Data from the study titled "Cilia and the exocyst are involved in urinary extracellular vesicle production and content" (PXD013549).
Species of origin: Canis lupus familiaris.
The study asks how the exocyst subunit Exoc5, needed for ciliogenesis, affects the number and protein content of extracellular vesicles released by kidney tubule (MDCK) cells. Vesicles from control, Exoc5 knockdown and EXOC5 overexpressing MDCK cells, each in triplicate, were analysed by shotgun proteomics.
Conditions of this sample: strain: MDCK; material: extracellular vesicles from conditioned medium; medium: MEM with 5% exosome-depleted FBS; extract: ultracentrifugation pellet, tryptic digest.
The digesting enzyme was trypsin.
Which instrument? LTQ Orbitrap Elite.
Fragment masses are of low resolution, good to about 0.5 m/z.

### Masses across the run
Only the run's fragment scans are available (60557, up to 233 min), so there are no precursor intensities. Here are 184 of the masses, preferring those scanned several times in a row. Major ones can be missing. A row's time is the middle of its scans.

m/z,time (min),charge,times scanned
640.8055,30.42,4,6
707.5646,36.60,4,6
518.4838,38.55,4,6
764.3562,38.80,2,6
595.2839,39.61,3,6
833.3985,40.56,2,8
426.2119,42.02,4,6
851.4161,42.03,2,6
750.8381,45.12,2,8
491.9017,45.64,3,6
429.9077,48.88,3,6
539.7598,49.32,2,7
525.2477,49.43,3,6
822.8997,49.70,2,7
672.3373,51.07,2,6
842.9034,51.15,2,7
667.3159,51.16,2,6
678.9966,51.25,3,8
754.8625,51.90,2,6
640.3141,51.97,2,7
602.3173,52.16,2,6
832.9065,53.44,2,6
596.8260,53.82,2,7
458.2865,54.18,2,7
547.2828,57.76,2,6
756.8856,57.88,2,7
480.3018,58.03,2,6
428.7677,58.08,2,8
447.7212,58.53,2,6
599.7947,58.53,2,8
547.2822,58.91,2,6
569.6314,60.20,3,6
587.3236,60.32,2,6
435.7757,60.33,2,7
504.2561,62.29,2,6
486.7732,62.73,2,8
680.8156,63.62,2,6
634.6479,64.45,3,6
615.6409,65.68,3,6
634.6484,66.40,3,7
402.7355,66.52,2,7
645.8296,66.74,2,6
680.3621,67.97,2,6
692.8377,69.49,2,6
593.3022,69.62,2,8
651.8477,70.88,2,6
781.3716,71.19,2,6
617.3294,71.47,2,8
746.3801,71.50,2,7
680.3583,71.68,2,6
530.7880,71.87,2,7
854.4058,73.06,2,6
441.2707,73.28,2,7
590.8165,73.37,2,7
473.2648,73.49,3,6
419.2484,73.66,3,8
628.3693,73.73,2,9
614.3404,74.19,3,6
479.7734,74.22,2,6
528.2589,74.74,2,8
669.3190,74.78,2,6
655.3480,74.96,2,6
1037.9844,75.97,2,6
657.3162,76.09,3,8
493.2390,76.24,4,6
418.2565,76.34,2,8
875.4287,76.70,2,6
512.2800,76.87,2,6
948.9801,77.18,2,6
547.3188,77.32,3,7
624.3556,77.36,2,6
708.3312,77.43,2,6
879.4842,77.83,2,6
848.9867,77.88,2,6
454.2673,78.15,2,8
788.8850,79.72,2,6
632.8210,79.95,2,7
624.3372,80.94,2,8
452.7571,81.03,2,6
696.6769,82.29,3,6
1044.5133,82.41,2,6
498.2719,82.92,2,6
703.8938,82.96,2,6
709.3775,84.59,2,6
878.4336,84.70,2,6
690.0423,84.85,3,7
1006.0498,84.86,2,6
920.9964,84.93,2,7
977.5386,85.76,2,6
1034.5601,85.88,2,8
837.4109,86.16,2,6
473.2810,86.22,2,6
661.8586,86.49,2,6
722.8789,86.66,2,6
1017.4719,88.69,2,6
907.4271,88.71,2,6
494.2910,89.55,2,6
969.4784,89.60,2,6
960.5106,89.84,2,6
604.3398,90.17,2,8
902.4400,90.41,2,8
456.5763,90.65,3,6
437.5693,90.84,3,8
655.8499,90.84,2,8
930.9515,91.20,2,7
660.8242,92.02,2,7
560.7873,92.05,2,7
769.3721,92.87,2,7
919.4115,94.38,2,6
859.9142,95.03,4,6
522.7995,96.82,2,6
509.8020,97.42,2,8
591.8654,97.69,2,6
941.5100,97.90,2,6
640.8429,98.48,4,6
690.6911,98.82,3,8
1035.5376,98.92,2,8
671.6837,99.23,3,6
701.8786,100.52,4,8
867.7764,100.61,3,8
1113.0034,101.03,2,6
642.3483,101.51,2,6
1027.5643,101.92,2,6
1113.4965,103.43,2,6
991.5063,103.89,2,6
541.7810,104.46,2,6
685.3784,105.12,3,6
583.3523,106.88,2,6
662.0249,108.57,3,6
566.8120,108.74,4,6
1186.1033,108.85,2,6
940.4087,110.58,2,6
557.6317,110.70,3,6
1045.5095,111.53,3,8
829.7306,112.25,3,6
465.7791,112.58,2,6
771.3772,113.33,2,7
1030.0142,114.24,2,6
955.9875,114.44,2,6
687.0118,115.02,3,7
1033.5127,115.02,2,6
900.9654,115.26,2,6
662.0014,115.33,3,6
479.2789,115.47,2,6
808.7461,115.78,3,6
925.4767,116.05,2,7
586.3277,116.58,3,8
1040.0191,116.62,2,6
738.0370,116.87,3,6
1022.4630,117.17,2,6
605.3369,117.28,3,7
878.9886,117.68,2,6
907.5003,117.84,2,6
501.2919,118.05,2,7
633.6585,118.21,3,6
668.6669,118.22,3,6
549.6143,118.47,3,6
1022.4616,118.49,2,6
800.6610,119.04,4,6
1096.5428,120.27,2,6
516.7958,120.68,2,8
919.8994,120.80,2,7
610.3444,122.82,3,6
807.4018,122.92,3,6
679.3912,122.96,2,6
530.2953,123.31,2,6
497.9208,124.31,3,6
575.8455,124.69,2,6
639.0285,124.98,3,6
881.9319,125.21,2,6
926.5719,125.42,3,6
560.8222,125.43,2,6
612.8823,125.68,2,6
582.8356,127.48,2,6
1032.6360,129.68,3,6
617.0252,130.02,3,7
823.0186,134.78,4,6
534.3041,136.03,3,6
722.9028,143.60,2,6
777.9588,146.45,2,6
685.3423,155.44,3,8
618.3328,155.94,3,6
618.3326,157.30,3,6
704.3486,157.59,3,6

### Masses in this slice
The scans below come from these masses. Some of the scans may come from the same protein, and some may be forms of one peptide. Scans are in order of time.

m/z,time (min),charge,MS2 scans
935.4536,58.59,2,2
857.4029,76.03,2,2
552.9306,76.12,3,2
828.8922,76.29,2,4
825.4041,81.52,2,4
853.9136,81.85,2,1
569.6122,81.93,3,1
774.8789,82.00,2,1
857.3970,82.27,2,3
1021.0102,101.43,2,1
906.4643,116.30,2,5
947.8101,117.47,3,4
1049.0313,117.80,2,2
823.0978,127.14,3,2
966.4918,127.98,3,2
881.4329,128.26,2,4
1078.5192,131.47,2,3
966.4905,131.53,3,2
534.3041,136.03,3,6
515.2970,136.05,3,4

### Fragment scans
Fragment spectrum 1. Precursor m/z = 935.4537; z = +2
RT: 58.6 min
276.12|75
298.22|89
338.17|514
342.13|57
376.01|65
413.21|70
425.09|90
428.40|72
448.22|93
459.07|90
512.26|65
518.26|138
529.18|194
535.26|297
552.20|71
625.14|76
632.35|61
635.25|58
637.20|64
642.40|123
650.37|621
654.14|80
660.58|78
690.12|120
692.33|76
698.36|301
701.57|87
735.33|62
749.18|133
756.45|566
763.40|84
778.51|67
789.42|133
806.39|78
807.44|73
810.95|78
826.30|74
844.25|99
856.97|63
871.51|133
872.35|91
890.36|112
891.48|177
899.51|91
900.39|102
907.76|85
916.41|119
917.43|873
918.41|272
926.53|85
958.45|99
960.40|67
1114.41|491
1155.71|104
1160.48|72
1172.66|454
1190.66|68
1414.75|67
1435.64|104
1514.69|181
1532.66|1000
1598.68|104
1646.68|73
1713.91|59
Marked peaks: b14 = 1532.66, b6 = 756.45, y2 = 338.17, y10 = 1114.41, b10 = 1172.66, y6 = 698.36, b14-H2O = 1514.69, y14 = 1598.68, b10-NH3 = 1155.71, y8 = 900.39, precursor-H2O²⁺ = 926.53, a4 = 428.40, y12 = 1414.75, y15 = 1713.91
Putative peptide: RDLAK[+57.0215]DITSDTSGDYR
Reliability: low, 40%
Alternative assignments: RDLAKD[+57.0215]ITSDTSGDYR - very low, 30%; anything else - very low, 30%
Protein: Annexin (A0A8C0Q5K3), if the peptide is right

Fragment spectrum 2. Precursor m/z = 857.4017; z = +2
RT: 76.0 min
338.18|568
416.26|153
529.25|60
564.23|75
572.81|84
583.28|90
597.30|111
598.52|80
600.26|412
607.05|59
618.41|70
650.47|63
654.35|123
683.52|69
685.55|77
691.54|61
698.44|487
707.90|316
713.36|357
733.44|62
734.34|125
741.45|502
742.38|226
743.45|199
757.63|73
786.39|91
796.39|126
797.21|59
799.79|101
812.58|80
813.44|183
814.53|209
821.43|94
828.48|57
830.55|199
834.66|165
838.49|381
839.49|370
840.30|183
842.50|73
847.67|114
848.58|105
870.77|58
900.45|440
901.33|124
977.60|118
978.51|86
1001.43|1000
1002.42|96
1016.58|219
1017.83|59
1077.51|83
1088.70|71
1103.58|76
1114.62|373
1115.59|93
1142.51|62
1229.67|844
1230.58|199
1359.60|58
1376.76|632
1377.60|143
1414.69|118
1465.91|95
Marked peaks: y9 = 1001.43, y11 = 1229.67, b13 = 1376.76, y2 = 338.18, y6 = 698.44, y8 = 900.45, b5 = 600.26, y10 = 1114.62, b6 = 713.36, y12²⁺ = 707.90, b9 = 1016.58, b7 = 814.53, y11 isotope = 1230.58, y7 = 813.44, b13 isotope = 1377.60, y7-NH3 = 796.39, y8 isotope = 901.33, y12 = 1414.69, y5 = 597.30, y9 isotope = 1002.42, y10 isotope = 1115.59, b5-NH3 = 583.28, a6 = 685.55, y7-NH3 isotope = 797.21, b13-NH3 = 1359.60
Putative peptide: DLAK[+57.0215]DITSDTSGDYR
Reliability: high, 85%
Alternative assignments: anything else - very low, 15%
Protein: Annexin (A0A8C0Q5K3)

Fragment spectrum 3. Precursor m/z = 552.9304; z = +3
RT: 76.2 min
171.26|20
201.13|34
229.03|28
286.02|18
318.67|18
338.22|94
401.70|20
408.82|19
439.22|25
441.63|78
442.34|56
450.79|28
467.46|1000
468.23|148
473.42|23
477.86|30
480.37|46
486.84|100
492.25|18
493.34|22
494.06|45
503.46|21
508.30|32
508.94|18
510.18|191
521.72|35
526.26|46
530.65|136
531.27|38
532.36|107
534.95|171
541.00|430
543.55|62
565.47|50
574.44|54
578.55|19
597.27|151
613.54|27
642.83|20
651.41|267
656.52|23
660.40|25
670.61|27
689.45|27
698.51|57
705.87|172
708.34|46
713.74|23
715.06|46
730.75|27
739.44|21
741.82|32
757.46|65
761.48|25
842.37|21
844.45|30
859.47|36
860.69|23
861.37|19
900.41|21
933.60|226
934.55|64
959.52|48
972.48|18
Relative to scan 2, the neutral mass is about 57.02 Da lighter. Shared peaks include that scan's y2, y5 and y8. Shifted by that mass: that scan's b6 to 656.52, b7 to 757.46, b9 to 959.52.
Marked peaks: b13-H2O²⁺ = 651.41, y4 = 510.18, y13-H2O²⁺ = 705.87, y5 = 597.27, b10²⁺ = 530.65, y2 = 338.22, b7 = 757.46, b11²⁺ = 574.44, b9 = 959.52, y13²⁺ = 715.06, b9²⁺ = 480.37, b5-NH3 = 526.26, a2 = 201.13, b8 = 844.45, y8²⁺ = 450.79, b13²⁺ = 660.40, b6 = 656.52, b7-H2O = 739.44, y8 = 900.41
Putative peptide: DLAKDITSDTSGDYR
Reliability: very high, 99%
Protein: Annexin (A0A8C0Q5K3)

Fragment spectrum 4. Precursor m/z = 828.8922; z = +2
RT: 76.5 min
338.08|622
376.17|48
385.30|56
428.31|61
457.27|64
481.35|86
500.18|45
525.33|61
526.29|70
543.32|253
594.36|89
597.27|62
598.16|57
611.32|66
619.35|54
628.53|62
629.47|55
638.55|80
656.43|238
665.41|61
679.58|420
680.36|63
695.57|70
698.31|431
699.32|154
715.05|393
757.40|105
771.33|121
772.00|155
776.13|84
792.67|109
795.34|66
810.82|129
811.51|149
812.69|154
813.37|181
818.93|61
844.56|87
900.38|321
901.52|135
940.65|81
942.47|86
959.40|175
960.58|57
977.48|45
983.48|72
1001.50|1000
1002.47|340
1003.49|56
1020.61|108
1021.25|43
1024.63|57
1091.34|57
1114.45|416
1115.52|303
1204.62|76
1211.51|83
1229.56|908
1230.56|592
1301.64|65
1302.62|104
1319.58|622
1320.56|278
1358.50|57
The same neutral mass as scan 3, in a different charge state and at about the same time. Shared peaks include scan 3's b6, b7, b8, b9, y2, y5, y8 and y13²⁺.
Marked peaks: y9 = 1001.50, y11 = 1229.56, y2 = 338.08, b13 = 1319.58, y11 isotope = 1230.56, y6 = 698.31, y12²⁺ = 679.58, y10 = 1114.45, y13²⁺ = 715.05, y9 isotope = 1002.47, y8 = 900.38, y10 isotope = 1115.52, b13 isotope = 1320.56, b5 = 543.32, b6 = 656.43, y7 = 813.37, b9 = 959.40, y6 isotope = 699.32, y8 isotope = 901.52, y14²⁺ = 771.33, b7 = 757.40, b13-NH3 = 1302.62, b8 = 844.56, b9-NH3 = 942.47, y11-H2O = 1211.51, b12 = 1204.62, y9-H2O = 983.48, b5-NH3 = 526.29, y7-H2O = 795.34, b13-H2O = 1301.64, y5 = 597.27, b4 = 428.31, b5-H2O = 525.33, b9 isotope = 960.58
Putative peptide: DLAKDITSDTSGDYR
Reliability: very high, 99%
Protein: Annexin (A0A8C0Q5K3)

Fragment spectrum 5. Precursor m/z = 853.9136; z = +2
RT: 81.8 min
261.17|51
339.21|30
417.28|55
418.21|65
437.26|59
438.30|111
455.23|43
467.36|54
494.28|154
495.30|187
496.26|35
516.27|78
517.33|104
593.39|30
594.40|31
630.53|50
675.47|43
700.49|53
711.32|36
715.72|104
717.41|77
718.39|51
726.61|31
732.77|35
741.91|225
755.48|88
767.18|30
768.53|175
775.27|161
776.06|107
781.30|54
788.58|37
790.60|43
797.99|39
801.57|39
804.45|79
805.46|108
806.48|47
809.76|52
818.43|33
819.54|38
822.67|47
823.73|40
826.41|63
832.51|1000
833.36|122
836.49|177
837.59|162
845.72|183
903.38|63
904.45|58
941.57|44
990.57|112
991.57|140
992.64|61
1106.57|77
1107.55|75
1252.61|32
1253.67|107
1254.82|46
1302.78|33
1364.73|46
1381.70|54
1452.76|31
Marked peaks: y14²⁺ = 775.27, y9 = 990.57, b4-NH3 = 438.30, b13²⁺ = 715.72, y7 = 804.45, b6 = 717.41, b8 = 903.38, b4-H2O = 437.26, b6-NH3 = 700.49, y2-NH3 = 261.17, b4 = 455.23, y6 = 675.47, b7 = 788.58, y11 = 1252.61, y13²⁺ = 726.61
Putative peptide: [+57.0215]-TPAQFDADELRGAMK
Reliability: high, 85%
Alternative assignments: anything else - very low, 15%
Protein: Annexin (A0A8C0Q5K3)

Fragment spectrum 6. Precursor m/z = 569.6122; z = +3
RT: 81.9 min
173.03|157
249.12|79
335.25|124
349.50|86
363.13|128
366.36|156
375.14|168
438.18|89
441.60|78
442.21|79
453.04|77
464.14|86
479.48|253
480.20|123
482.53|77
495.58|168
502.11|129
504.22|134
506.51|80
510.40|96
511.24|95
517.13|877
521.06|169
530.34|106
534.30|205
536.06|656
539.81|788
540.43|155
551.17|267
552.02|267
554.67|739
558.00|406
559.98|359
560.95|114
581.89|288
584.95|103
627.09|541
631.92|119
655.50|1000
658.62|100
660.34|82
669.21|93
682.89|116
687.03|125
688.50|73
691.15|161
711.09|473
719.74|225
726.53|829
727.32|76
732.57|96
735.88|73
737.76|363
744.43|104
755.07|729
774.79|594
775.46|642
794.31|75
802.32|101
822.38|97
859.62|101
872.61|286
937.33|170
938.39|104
Marked peaks: y11²⁺ = 655.50, y13²⁺ = 755.07, y14³⁺ or b10-H2O²⁺ = 536.06, y10²⁺ = 581.89, y12²⁺ = 719.74, b7²⁺ = 366.36, b13²⁺ = 687.03, y2 = 335.25, y6 = 732.57, b6 = 660.34, y14-H2O²⁺ = 794.31
Putative peptide: TPAQFDADELRGAM[+57.0215]K
Reliability: low, 55%
Alternative assignments: TPAQFDADELRGAMK[+57.0215] - very low, 10%; anything else - very low, 35%
Protein: Annexin (A0A8C0Q5K3), if the peptide is right

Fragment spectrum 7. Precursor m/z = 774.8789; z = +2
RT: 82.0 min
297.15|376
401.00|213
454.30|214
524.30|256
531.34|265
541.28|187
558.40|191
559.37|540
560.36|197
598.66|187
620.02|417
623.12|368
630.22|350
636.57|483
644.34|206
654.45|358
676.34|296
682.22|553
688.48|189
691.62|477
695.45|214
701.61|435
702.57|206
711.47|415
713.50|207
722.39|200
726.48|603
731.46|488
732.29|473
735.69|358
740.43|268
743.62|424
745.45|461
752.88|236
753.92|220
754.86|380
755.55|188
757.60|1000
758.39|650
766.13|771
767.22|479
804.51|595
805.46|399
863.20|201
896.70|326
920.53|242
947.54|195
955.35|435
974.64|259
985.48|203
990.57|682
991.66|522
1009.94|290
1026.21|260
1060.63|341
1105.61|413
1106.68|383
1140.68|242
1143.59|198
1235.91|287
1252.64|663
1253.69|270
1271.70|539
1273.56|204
Against scan 5, this peptide measures about 158.07 Da lighter. The peaks in common include scan 5's y7, y9, y11 and y13²⁺. Shifted by that mass, divided by the ion's charge: scan 5's b4 to 297.15 (b3 here), b6 to 559.37 (b5 here), b7 to 630.22 (b6 here), b8 to 745.45 (b7 here), b13²⁺ to 636.57 (b12²⁺ here).
Marked peaks: precursor-H2O²⁺ = 766.13, y9 = 990.57, y11 = 1252.64, y13²⁺ = 726.48, y7 = 804.51, b5 = 559.37, b12 = 1271.70, y9 isotope = 991.66, b12²⁺ = 636.57, b7 = 745.45, y10 = 1105.61, y7 isotope = 805.46, b3 = 297.15, b6 = 630.22, a5 = 531.34, b10 = 1143.59, b5 isotope = 560.36, b5-H2O = 541.28
Putative peptide: PAQFDADELRGAMK
Reliability: very high, 99%
Protein: Annexin (A0A8C0Q5K3)

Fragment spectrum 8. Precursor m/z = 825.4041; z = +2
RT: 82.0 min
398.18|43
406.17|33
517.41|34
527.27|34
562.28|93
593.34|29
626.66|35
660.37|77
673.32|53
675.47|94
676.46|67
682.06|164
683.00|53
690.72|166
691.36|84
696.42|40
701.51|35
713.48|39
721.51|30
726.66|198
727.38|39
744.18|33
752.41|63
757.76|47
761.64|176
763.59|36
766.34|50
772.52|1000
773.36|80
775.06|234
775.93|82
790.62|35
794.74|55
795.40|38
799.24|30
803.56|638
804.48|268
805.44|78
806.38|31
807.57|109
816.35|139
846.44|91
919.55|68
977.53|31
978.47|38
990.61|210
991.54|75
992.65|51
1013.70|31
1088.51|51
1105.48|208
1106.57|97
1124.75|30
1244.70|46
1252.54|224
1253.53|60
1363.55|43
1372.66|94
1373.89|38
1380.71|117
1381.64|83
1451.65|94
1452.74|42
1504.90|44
Against scan 5, the neutral mass is about 57.02 Da lighter. Shared peaks include scan 5's y6, y9, y11, y13²⁺ and y14²⁺. Shifted by that mass: that scan's b4 to 398.18, b6 to 660.37, b8 to 846.44.
Marked peaks: y14²⁺ = 775.06, y11 = 1252.54, y9 = 990.61, y10 = 1105.48, y13²⁺ = 726.66, y12²⁺ = 690.72, y12-H2O²⁺ = 682.06, precursor-H2O²⁺ = 816.35, y12 = 1380.71, y10 isotope = 1106.57, y6 = 675.47, b13 = 1372.66, y13 = 1451.65, y5 = 562.28, b8 = 846.44, y12 isotope = 1381.64, b6 = 660.37, y9 isotope = 991.54, y8 = 919.55, y11 isotope = 1253.53, b11 = 1244.70, b4 = 398.18, y13 isotope = 1452.74, b7-H2O = 713.48, a5 = 517.41, b5-H2O = 527.27, y4 = 406.17
Putative peptide: TPAQFDADELRGAMK
Reliability: very high, 99%
Protein: Annexin (A0A8C0Q5K3)

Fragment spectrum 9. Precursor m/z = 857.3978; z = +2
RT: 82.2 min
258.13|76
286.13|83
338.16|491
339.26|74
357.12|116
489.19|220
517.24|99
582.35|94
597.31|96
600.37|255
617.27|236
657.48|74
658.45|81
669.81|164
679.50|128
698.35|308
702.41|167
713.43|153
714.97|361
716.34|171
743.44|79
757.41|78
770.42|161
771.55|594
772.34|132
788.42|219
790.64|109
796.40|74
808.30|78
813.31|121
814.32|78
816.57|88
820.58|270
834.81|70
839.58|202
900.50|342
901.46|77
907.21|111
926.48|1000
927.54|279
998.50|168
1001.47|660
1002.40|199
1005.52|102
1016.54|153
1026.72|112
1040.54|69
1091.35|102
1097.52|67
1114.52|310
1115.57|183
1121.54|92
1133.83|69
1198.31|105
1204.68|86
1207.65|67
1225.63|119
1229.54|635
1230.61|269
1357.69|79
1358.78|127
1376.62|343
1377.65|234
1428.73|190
Same precursor as scan 2, but 6 min later. A modification may sit on another residue here, which would move the fragments between the two sites. Shared peaks include scan 2's y2, y5, y6, y7, y8, y9, y10 and y11.
Marked peaks: y9 = 1001.47, y11 = 1229.54, y14²⁺ = 771.55, y2 = 338.16, y13²⁺ = 714.97, b13 = 1376.62, y8 = 900.50, y10 = 1114.52, y6 = 698.35, y11 isotope = 1230.61, b5 = 600.37, b13 isotope = 1377.65, y9 isotope = 1002.40, y13 = 1428.73, y10 isotope = 1115.57, b9-H2O = 998.50, b14²⁺ = 770.42, b9 = 1016.54, b6 = 713.43, y12²⁺ = 679.50, y7 = 813.31, b3 = 357.12, y5 = 597.31, b5-H2O = 582.35, b11 = 1204.68, b2 = 286.13, y12 = 1357.69, y7 isotope = 814.32, b8 = 901.46, a2 = 258.13, y10-NH3 = 1097.52
Putative peptide: [+57.0215]-DLAKDITSDTSGDYR
Reliability: moderate, 75%
Alternative assignments: D[+57.0215]LAKDITSDTSGDYR - very low, 15%
Protein: Annexin (A0A8C0Q5K3)

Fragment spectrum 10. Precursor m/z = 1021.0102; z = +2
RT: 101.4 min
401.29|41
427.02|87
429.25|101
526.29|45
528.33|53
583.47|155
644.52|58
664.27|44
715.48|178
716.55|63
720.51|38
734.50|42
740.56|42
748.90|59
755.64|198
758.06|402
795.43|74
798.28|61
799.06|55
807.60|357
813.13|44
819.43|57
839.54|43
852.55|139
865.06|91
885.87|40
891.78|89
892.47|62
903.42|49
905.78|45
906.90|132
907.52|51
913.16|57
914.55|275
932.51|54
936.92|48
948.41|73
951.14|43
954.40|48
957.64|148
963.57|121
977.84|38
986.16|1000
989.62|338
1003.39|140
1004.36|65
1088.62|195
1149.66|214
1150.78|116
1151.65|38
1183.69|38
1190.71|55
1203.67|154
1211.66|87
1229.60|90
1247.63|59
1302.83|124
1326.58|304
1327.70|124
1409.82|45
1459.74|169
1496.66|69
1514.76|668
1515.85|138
Marked peaks: b12 = 1326.58, y10 = 1149.66, y14²⁺ = 755.64, y7 = 715.48, y17²⁺ = 906.90, b12 isotope = 1327.70, y18²⁺ = 963.57, y10 isotope = 1150.78, b11 = 1211.66, y7 isotope = 716.55, b9 = 892.47, y11-NH3 = 1247.63, y6 = 644.52, y4-NH3 = 401.29
Putative peptide: DITSDTSGDYRN[+0.9840]ALLSLAK
Reliability: very high, 98%
Protein: Annexin (A0A8C0Q5K3)

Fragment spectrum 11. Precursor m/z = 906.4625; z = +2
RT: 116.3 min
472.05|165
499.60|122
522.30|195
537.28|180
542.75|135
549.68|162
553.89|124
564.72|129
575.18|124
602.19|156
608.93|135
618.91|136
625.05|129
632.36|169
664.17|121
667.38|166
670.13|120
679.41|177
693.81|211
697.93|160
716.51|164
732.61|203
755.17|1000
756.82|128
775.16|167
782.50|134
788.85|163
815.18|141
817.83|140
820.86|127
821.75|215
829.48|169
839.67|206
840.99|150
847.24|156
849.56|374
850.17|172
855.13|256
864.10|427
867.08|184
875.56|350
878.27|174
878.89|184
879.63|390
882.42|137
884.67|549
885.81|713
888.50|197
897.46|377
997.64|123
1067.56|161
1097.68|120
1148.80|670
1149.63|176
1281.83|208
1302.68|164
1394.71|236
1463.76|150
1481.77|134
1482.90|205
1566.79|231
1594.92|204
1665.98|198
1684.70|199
Marked peaks: y14²⁺ = 755.17, y10 = 1148.80, precursor-H2O²⁺ = 897.46, b13 = 1394.71, b12 = 1281.83, b15 = 1594.92, b16 = 1665.98, y10 isotope = 1149.63, b14-H2O = 1463.76, b14 = 1481.77, y10²⁺ = 575.18, b10 = 1097.68
Putative peptide: TSDTSGDYRNALLSLAK
Reliability: very high, 99%
Protein: Annexin (A0A8C0Q5K3)

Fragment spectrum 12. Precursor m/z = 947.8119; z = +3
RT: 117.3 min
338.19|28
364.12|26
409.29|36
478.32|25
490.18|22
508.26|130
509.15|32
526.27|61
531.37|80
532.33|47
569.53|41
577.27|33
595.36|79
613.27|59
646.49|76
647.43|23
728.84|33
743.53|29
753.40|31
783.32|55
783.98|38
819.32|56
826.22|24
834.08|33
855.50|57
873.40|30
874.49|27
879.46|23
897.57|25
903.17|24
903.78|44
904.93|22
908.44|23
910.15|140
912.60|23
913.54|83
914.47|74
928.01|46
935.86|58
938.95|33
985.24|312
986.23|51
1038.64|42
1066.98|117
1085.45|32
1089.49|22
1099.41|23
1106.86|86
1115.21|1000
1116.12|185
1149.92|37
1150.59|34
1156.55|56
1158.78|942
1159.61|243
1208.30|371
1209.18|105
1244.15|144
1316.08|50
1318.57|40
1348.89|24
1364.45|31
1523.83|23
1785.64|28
Marked peaks: y21²⁺ = 1115.21, y22²⁺ = 1158.78, y23²⁺ = 1208.30, y19²⁺ = 985.24, y27³⁺ = 910.15, b7-H2O = 508.26, y20²⁺ = 1066.98, y5 = 531.37, b8-H2O = 595.36, y6 = 646.49, b7 = 526.27, b8 = 613.27, b10-H2O = 855.50, y7 = 783.32, y10 = 1038.64, y11²⁺ = 569.53, b14 = 1318.57, b6-H2O = 409.29, b7-H2O isotope = 509.15, y15-H2O²⁺ = 753.40, b10 = 873.40, b5-H2O = 338.19, y6 isotope = 647.43, y8-NH3 = 879.46, y15 = 1523.83, b23-H2O²⁺ = 1089.49
Putative peptide: GGPGSAVSPYPSFNPSSDVAALHN[+0.9840]AITVK
Reliability: high, 90%
Protein: Annexin (A0A8C0Q5K3)

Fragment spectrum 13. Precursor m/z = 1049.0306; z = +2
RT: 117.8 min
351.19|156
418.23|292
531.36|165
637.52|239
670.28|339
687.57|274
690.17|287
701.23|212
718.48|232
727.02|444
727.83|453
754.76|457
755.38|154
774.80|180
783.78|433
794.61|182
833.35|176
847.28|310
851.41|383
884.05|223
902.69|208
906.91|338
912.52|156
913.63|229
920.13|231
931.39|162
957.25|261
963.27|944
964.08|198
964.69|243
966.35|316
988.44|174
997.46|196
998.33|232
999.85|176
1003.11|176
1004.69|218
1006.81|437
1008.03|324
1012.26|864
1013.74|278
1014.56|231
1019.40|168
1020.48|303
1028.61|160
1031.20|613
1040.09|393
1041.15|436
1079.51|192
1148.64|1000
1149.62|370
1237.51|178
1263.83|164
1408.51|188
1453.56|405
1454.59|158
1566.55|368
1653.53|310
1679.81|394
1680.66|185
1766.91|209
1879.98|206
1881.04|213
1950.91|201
Compared with scan 11, this peptide measures about 285.14 Da heavier. The peaks in common include that scan's y10 and y14²⁺. Shifted by that mass: scan 11's b12 to 1566.55 (b14 here), b13 to 1679.81 (b15 here), b14 to 1766.91 (b16 here), b15 to 1879.98 (b17 here), b16 to 1950.91 (b18 here).
Marked peaks: y10 = 1148.64, y18²⁺ = 963.27, y14²⁺ = 754.76, b14²⁺ = 783.78, b13 = 1453.56, b15 = 1679.81, precursor-H2O²⁺ = 1040.09, y10 isotope = 1149.62, b14 = 1566.55, y17²⁺ = 906.91, y4 = 418.23, b6 = 690.17, b16²⁺ = 884.05, b17 isotope = 1881.04, b16 = 1766.91, b17 = 1879.98, b18 = 1950.91, b15 isotope = 1680.66, y5 = 531.36, y11 = 1263.83, b9-H2O or b17-H2O²⁺ = 931.39, b13 isotope = 1454.59
Putative peptide: [+57.0215]-DITSDTSGDYRNALLSLAK
Reliability: moderate, 65%
Alternative assignments: D[+57.0215]ITSDTSGDYRNALLSLAK - very low, 20%; anything else - very low, 15%
Protein: Annexin (A0A8C0Q5K3)

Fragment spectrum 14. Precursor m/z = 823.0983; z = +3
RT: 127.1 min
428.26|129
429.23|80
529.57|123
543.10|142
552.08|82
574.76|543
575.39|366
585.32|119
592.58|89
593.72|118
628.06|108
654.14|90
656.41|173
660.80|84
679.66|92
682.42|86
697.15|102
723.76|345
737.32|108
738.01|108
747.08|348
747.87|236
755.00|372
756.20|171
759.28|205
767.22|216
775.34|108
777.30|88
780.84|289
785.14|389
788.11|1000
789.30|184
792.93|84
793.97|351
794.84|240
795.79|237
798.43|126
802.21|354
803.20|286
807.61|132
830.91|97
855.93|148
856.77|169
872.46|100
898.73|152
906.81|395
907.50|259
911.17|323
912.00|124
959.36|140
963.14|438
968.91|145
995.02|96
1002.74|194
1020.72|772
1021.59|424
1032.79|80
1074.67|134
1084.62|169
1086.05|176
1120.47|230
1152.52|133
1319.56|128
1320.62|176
Against scan 4, the neutral mass is about 810.50 Da heavier. Shared peaks include scan 4's b4, b5, b6, b9 and b13. Moved by the same mass, divided by the ion's charge: that scan's y12²⁺ to 1084.62 (y20²⁺ here), y13²⁺ to 1120.47 (y21²⁺ here).
Marked peaks: y19²⁺ = 1020.72, b11²⁺ or y10²⁺ = 574.76, y18²⁺ = 963.14, y17²⁺ = 906.81, y22³⁺ = 785.14, y14²⁺ = 755.00, y21³⁺ = 747.08, y20³⁺ = 723.76, y21²⁺ = 1120.47, y12 = 1320.62, b6 = 656.41, y20²⁺ = 1084.62, y16²⁺ = 855.93, b18²⁺ = 968.91, b5 = 543.10, b9 = 959.36, b4 = 428.26, b13 = 1319.56
Putative peptide: DLAKDITSDTSGDYRNALLSLAK
Reliability: very high, 99%
Protein: Annexin (A0A8C0Q5K3)

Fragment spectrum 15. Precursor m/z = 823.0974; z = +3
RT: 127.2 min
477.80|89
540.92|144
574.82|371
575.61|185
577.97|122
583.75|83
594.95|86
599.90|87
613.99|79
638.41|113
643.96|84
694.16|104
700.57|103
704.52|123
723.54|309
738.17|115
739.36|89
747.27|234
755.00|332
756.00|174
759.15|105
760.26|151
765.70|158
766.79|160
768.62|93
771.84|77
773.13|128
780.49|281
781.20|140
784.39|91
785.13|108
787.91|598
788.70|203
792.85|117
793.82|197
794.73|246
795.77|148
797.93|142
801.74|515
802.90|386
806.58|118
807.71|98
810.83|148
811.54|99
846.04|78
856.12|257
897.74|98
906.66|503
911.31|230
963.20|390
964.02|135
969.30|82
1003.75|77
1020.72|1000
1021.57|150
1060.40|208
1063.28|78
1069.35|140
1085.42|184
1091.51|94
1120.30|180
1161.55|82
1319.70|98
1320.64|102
Same precursor as scan 14 and at about the same time. Shared peaks include scan 14's y14²⁺, y16²⁺, y17²⁺, y18²⁺, y19²⁺, y20³⁺, y21²⁺ and y21³⁺.
Marked peaks: y19²⁺ = 1020.72, y17²⁺ = 906.66, y18²⁺ = 963.20, y14²⁺ = 755.00, y20³⁺ = 723.54, y16²⁺ = 856.12, y21³⁺ = 747.27, y21²⁺ = 1120.30, b20²⁺ = 1069.35, y13²⁺ = 704.52, b6-H2O = 638.41, y12 = 1320.64, b13 = 1319.70, b18²⁺ = 969.30, b22²⁺ = 1161.55
Putative peptide: DLAKDITSDTSGDYRNALLSLAK
Reliability: very high, 99%
Protein: Annexin (A0A8C0Q5K3)

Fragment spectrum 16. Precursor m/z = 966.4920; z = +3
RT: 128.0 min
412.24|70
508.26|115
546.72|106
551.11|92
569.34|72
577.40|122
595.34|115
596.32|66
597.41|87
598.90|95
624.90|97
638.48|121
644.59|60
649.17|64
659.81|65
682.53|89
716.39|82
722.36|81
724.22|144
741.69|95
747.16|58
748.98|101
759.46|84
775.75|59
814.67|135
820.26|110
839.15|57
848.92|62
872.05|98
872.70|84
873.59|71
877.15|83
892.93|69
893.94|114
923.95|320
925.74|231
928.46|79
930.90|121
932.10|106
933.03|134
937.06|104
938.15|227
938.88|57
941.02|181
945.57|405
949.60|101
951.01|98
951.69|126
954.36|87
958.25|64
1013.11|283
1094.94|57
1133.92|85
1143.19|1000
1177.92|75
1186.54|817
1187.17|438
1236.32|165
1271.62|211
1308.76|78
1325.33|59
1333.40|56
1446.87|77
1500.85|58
Marked peaks: y21²⁺ = 1143.19, y22²⁺ or b13-H2O = 1186.54, y19²⁺ = 1013.11, b20²⁺ = 938.15, y24²⁺ = 1271.62, y23²⁺ = 1236.32, b8-H2O = 595.34, b7-H2O = 508.26, y11²⁺ = 597.41, y25³⁺ = 877.15, y12 = 1308.76, b14²⁺ = 659.81
Putative peptide: GGPGSAVSPYPSFNPSSDVAALH[+57.0215]NAITVK
Reliability: very low, 25%
Alternative assignments: GGPGSAVSPYPSFNPSSD[+57.0215]VAALHNAITVK - very low, 10%; anything else - moderate, 65%
Protein: Annexin (A0A8C0Q5K3), if the peptide is right

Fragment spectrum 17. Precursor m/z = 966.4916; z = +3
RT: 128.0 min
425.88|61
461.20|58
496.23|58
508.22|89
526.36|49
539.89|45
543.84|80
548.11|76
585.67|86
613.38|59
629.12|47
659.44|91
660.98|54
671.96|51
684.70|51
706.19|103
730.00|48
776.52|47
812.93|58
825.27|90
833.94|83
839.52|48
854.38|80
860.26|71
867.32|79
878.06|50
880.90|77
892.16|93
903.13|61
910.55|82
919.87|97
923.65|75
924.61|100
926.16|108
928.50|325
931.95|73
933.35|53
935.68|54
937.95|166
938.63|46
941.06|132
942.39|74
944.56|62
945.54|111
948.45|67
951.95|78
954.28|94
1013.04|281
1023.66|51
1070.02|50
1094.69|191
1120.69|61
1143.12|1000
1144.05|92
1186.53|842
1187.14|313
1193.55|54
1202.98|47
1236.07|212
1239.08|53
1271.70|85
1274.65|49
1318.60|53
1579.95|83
Marked peaks: y21²⁺ = 1143.12, y22²⁺ or b13-H2O = 1186.53, y27³⁺ = 928.50, y19²⁺ = 1013.04, y23²⁺ = 1236.07, y10 or y20²⁺ = 1094.69, b20²⁺ = 937.95, b7-H2O = 508.22, y24²⁺ = 1271.70, y15 = 1579.95, b8 = 613.38, y11 = 1193.55, b14 = 1318.60, y9 = 1023.66, b7 = 526.36, y7 = 839.52
Putative peptide: GGPGSAVSPYPSFNPSSDVAALH[+57.0215]NAITVK
Reliability: very low, 35%
Alternative assignments: anything else - moderate, 65%
Protein: Annexin (A0A8C0Q5K3), if the peptide is right

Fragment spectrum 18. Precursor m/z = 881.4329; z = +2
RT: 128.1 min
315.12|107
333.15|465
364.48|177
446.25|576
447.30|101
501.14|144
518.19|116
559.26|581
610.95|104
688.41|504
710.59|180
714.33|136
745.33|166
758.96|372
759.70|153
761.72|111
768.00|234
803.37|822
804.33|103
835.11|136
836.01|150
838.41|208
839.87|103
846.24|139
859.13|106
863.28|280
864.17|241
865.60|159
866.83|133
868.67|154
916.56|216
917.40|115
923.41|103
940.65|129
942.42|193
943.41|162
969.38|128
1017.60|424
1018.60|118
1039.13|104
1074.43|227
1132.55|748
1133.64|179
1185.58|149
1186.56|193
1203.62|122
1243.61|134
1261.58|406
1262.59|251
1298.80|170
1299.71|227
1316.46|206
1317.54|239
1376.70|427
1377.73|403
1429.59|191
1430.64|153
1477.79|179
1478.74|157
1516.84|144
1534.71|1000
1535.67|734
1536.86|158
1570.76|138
Marked peaks: y14 = 1534.71, y7 = 803.37, y10 = 1132.55, y14 isotope = 1535.67, y5 = 559.26, y4 = 446.25, y6 = 688.41, y3 = 333.15, y12 = 1376.70, y9 = 1017.60, y11 = 1261.58, y12 isotope = 1377.73, y14-H2O²⁺ = 758.96, y11 isotope = 1262.59, y14²⁺ = 768.00, b10 = 1074.43, y8 = 916.56, b12 = 1316.46, b13 = 1429.59, y13 = 1477.79, y10 isotope = 1133.64, b7 = 745.33, y13 isotope = 1478.74, b13 isotope = 1430.64, b5 = 501.14, b8 = 846.24, y11-H2O = 1243.61, b11 = 1203.62, y9 isotope = 1018.60, y8 isotope = 917.40, y3-H2O = 315.12, y7 isotope = 804.33, y4 isotope = 447.30
Putative peptide: [+57.0215]-GLGTDEDTLDEILASR
Reliability: moderate, 65%
Alternative assignments: anything else - very low, 35%
Protein: Annexin (A0A8C0Q5K3), if the peptide is right

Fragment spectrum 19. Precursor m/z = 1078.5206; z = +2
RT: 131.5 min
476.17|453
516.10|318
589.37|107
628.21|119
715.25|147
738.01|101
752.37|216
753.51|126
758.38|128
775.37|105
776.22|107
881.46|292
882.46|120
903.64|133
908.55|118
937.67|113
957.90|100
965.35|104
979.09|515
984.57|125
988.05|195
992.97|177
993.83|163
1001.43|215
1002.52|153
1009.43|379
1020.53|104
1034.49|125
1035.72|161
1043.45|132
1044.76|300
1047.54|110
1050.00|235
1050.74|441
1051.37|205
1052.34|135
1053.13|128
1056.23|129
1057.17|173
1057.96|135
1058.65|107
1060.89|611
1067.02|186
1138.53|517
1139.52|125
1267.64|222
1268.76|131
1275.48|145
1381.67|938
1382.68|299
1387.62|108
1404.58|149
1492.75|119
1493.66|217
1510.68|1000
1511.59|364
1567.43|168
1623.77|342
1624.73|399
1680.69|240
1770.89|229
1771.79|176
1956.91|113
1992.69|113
Marked peaks: y12 = 1510.68, y11 = 1381.67, y9 = 1138.53, y15²⁺ = 979.09, y4 = 476.17, y13 isotope = 1624.73, y8 = 1009.43, y12 isotope = 1511.59, y13 = 1623.77, y11 isotope = 1382.68, y7 = 881.46, b13 = 1680.69, y14 = 1770.89, y10 = 1267.64, y12-NH3 = 1493.66, y6 = 752.37, b8-NH3 = 1001.43, y14 isotope = 1771.79, b8-NH3 isotope = 1002.52, b11 = 1404.58, b10 = 1275.48, y10 isotope = 1268.76, b6-NH3 = 758.38, y6 isotope = 753.51, y9 isotope = 1139.52, y7 isotope = 882.46, y12-H2O = 1492.75, y15 = 1956.91, b11-NH3 = 1387.62, y5 = 589.37, b6 = 775.37
Putative peptide: QAWFIENEEQEYIETVK
Reliability: very high, 99%
Protein: Annexin (A0A8C0Q5K3)

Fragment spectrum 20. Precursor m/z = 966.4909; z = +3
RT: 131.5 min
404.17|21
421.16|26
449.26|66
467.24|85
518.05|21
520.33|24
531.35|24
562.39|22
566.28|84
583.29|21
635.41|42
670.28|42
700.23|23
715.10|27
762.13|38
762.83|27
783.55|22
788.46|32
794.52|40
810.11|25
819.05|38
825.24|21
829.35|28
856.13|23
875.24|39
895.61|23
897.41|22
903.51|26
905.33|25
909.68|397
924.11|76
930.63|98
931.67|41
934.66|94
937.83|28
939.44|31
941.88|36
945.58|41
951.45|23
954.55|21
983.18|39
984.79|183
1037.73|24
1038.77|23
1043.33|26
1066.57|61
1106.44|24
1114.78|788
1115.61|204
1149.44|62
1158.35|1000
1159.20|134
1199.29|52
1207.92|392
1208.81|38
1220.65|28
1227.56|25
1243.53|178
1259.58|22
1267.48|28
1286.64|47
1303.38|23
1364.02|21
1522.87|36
Marked peaks: y22²⁺ = 1158.35, y21²⁺ or b12 = 1114.78, y27³⁺ = 909.68, y23²⁺ = 1207.92, y19²⁺ = 984.79, y24²⁺ = 1243.53, b10 = 930.63, b6-NH3 = 467.24, b10 isotope = 931.67, y16²⁺ = 819.05, y15²⁺ = 762.13, y15 = 1522.87, y10 = 1037.73, y8 = 895.61, b7 = 583.29, y27²⁺ = 1364.02
Putative peptide: [+57.0215]-GGPGSAVSPYPSFNPSSDVAALHNAITVK
Reliability: very low, 35%
Alternative assignments: anything else - moderate, 65%
Protein: Annexin (A0A8C0Q5K3), if the peptide is right

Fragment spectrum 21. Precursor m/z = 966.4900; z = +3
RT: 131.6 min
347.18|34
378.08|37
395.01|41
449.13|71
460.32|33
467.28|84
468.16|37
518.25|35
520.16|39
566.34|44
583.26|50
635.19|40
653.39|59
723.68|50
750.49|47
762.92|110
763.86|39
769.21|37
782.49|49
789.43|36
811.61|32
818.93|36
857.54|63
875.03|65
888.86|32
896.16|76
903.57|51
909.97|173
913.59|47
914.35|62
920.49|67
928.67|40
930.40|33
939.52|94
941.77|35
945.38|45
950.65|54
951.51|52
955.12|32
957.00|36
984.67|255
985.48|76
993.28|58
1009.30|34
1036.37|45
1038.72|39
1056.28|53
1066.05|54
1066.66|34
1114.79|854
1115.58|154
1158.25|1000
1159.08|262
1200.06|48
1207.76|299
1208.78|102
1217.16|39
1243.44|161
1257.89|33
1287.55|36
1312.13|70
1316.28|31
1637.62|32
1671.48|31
Marked peaks: y22²⁺ = 1158.25, y21²⁺ = 1114.79, y23²⁺ = 1207.76, y19²⁺ = 984.67, y24²⁺ = 1243.44, b6-NH3 = 467.28, y20²⁺ = 1066.05, b7 = 583.26, y7 = 782.49, y16²⁺ = 818.93, y3 = 347.18, b10 = 930.40, y4 = 460.32
Putative peptide: [+57.0215]-GGPGSAVSPYPSFNPSSDVAALHNAITVK
Reliability: very low, 30%
Alternative assignments: anything else - moderate, 70%
Protein: Annexin (A0A8C0Q5K3), if the peptide is right

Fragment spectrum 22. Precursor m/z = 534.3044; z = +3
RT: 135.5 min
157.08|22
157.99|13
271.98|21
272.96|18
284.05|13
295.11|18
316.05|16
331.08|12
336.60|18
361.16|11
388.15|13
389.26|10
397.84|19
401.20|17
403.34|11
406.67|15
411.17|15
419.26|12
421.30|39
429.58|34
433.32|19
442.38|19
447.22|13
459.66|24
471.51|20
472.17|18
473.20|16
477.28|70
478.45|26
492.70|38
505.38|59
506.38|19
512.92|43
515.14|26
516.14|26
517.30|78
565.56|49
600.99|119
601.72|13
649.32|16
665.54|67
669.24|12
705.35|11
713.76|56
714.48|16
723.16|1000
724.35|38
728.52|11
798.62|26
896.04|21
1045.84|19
Marked peaks: y12²⁺ = 723.16, y10²⁺ = 600.99, y4 = 517.30, b9-H2O²⁺ = 477.28, y11²⁺ = 665.54, y9²⁺ = 565.56, b3 = 271.98
Putative peptide: GVDEATIID[+57.0215]ILTKR
Reliability: moderate, 65%
Alternative assignments: anything else - very low, 35%
Protein: Annexin (A0A8C0Q5K3), if the peptide is right

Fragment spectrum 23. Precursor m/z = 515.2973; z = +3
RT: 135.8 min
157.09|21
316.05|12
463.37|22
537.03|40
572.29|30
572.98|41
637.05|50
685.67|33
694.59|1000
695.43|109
Marked peaks: y12²⁺ = 694.59, y11²⁺ = 637.05, y9²⁺ = 537.03, y10²⁺ = 572.29, y12³⁺ = 463.37
Putative peptide: GVDEATIIDILTKR
Reliability: very high, 99%
Protein: Annexin (A0A8C0Q5K3)

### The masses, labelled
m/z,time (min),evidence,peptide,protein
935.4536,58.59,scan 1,RDLAK[+57.0215]DITSDTSGDYR (only a guess),"Annexin (A0A8C0Q5K3), if the peptide is right"
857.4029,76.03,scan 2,DLAK[+57.0215]DITSDTSGDYR,Annexin (A0A8C0Q5K3)
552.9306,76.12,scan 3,DLAKDITSDTSGDYR,Annexin (A0A8C0Q5K3)
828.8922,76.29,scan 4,DLAKDITSDTSGDYR,Annexin (A0A8C0Q5K3)
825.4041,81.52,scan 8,TPAQFDADELRGAMK,Annexin (A0A8C0Q5K3)
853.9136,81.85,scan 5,[+57.0215]-TPAQFDADELRGAMK,Annexin (A0A8C0Q5K3)
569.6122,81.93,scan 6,TPAQFDADELRGAM[+57.0215]K (uncertain),"Annexin (A0A8C0Q5K3), if the peptide is right"
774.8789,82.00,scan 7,PAQFDADELRGAMK,Annexin (A0A8C0Q5K3)
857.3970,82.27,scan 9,[+57.0215]-DLAKDITSDTSGDYR (site uncertain),Annexin (A0A8C0Q5K3)
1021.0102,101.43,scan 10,DITSDTSGDYRN[+0.9840]ALLSLAK,Annexin (A0A8C0Q5K3)
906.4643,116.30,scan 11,TSDTSGDYRNALLSLAK,Annexin (A0A8C0Q5K3)
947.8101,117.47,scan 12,GGPGSAVSPYPSFNPSSDVAALHN[+0.9840]AITVK,Annexin (A0A8C0Q5K3)
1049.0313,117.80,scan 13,[+57.0215]-DITSDTSGDYRNALLSLAK (site uncertain),Annexin (A0A8C0Q5K3)
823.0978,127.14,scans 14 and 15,DLAKDITSDTSGDYRNALLSLAK,Annexin (A0A8C0Q5K3)
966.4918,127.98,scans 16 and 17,GGPGSAVSPYPSFNPSSDVAALH[+57.0215]NAITVK (only a guess),"Annexin (A0A8C0Q5K3), if the peptide is right"
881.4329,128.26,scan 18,[+57.0215]-GLGTDEDTLDEILASR (uncertain),"Annexin (A0A8C0Q5K3), if the peptide is right"
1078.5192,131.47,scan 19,QAWFIENEEQEYIETVK,Annexin (A0A8C0Q5K3)
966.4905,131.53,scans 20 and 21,[+57.0215]-GGPGSAVSPYPSFNPSSDVAALHNAITVK (only a guess),"Annexin (A0A8C0Q5K3), if the peptide is right"
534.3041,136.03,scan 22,GVDEATIID[+57.0215]ILTKR (uncertain),"Annexin (A0A8C0Q5K3), if the peptide is right"
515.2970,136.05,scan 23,GVDEATIIDILTKR,Annexin (A0A8C0Q5K3)

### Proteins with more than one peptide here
- Scans 2, 3, 4, 5, 7, 8, 9, 10, 11, 12, 13, 14, 15, 19 and 23: 9 peptides of Annexin (A0A8C0Q5K3). These scans cover residues 32-48, 52-94, 136-150 and 185-207 of its 367 residues. Scans 1, 6, 16, 17, 18, 20, 21 and 22 may belong here too.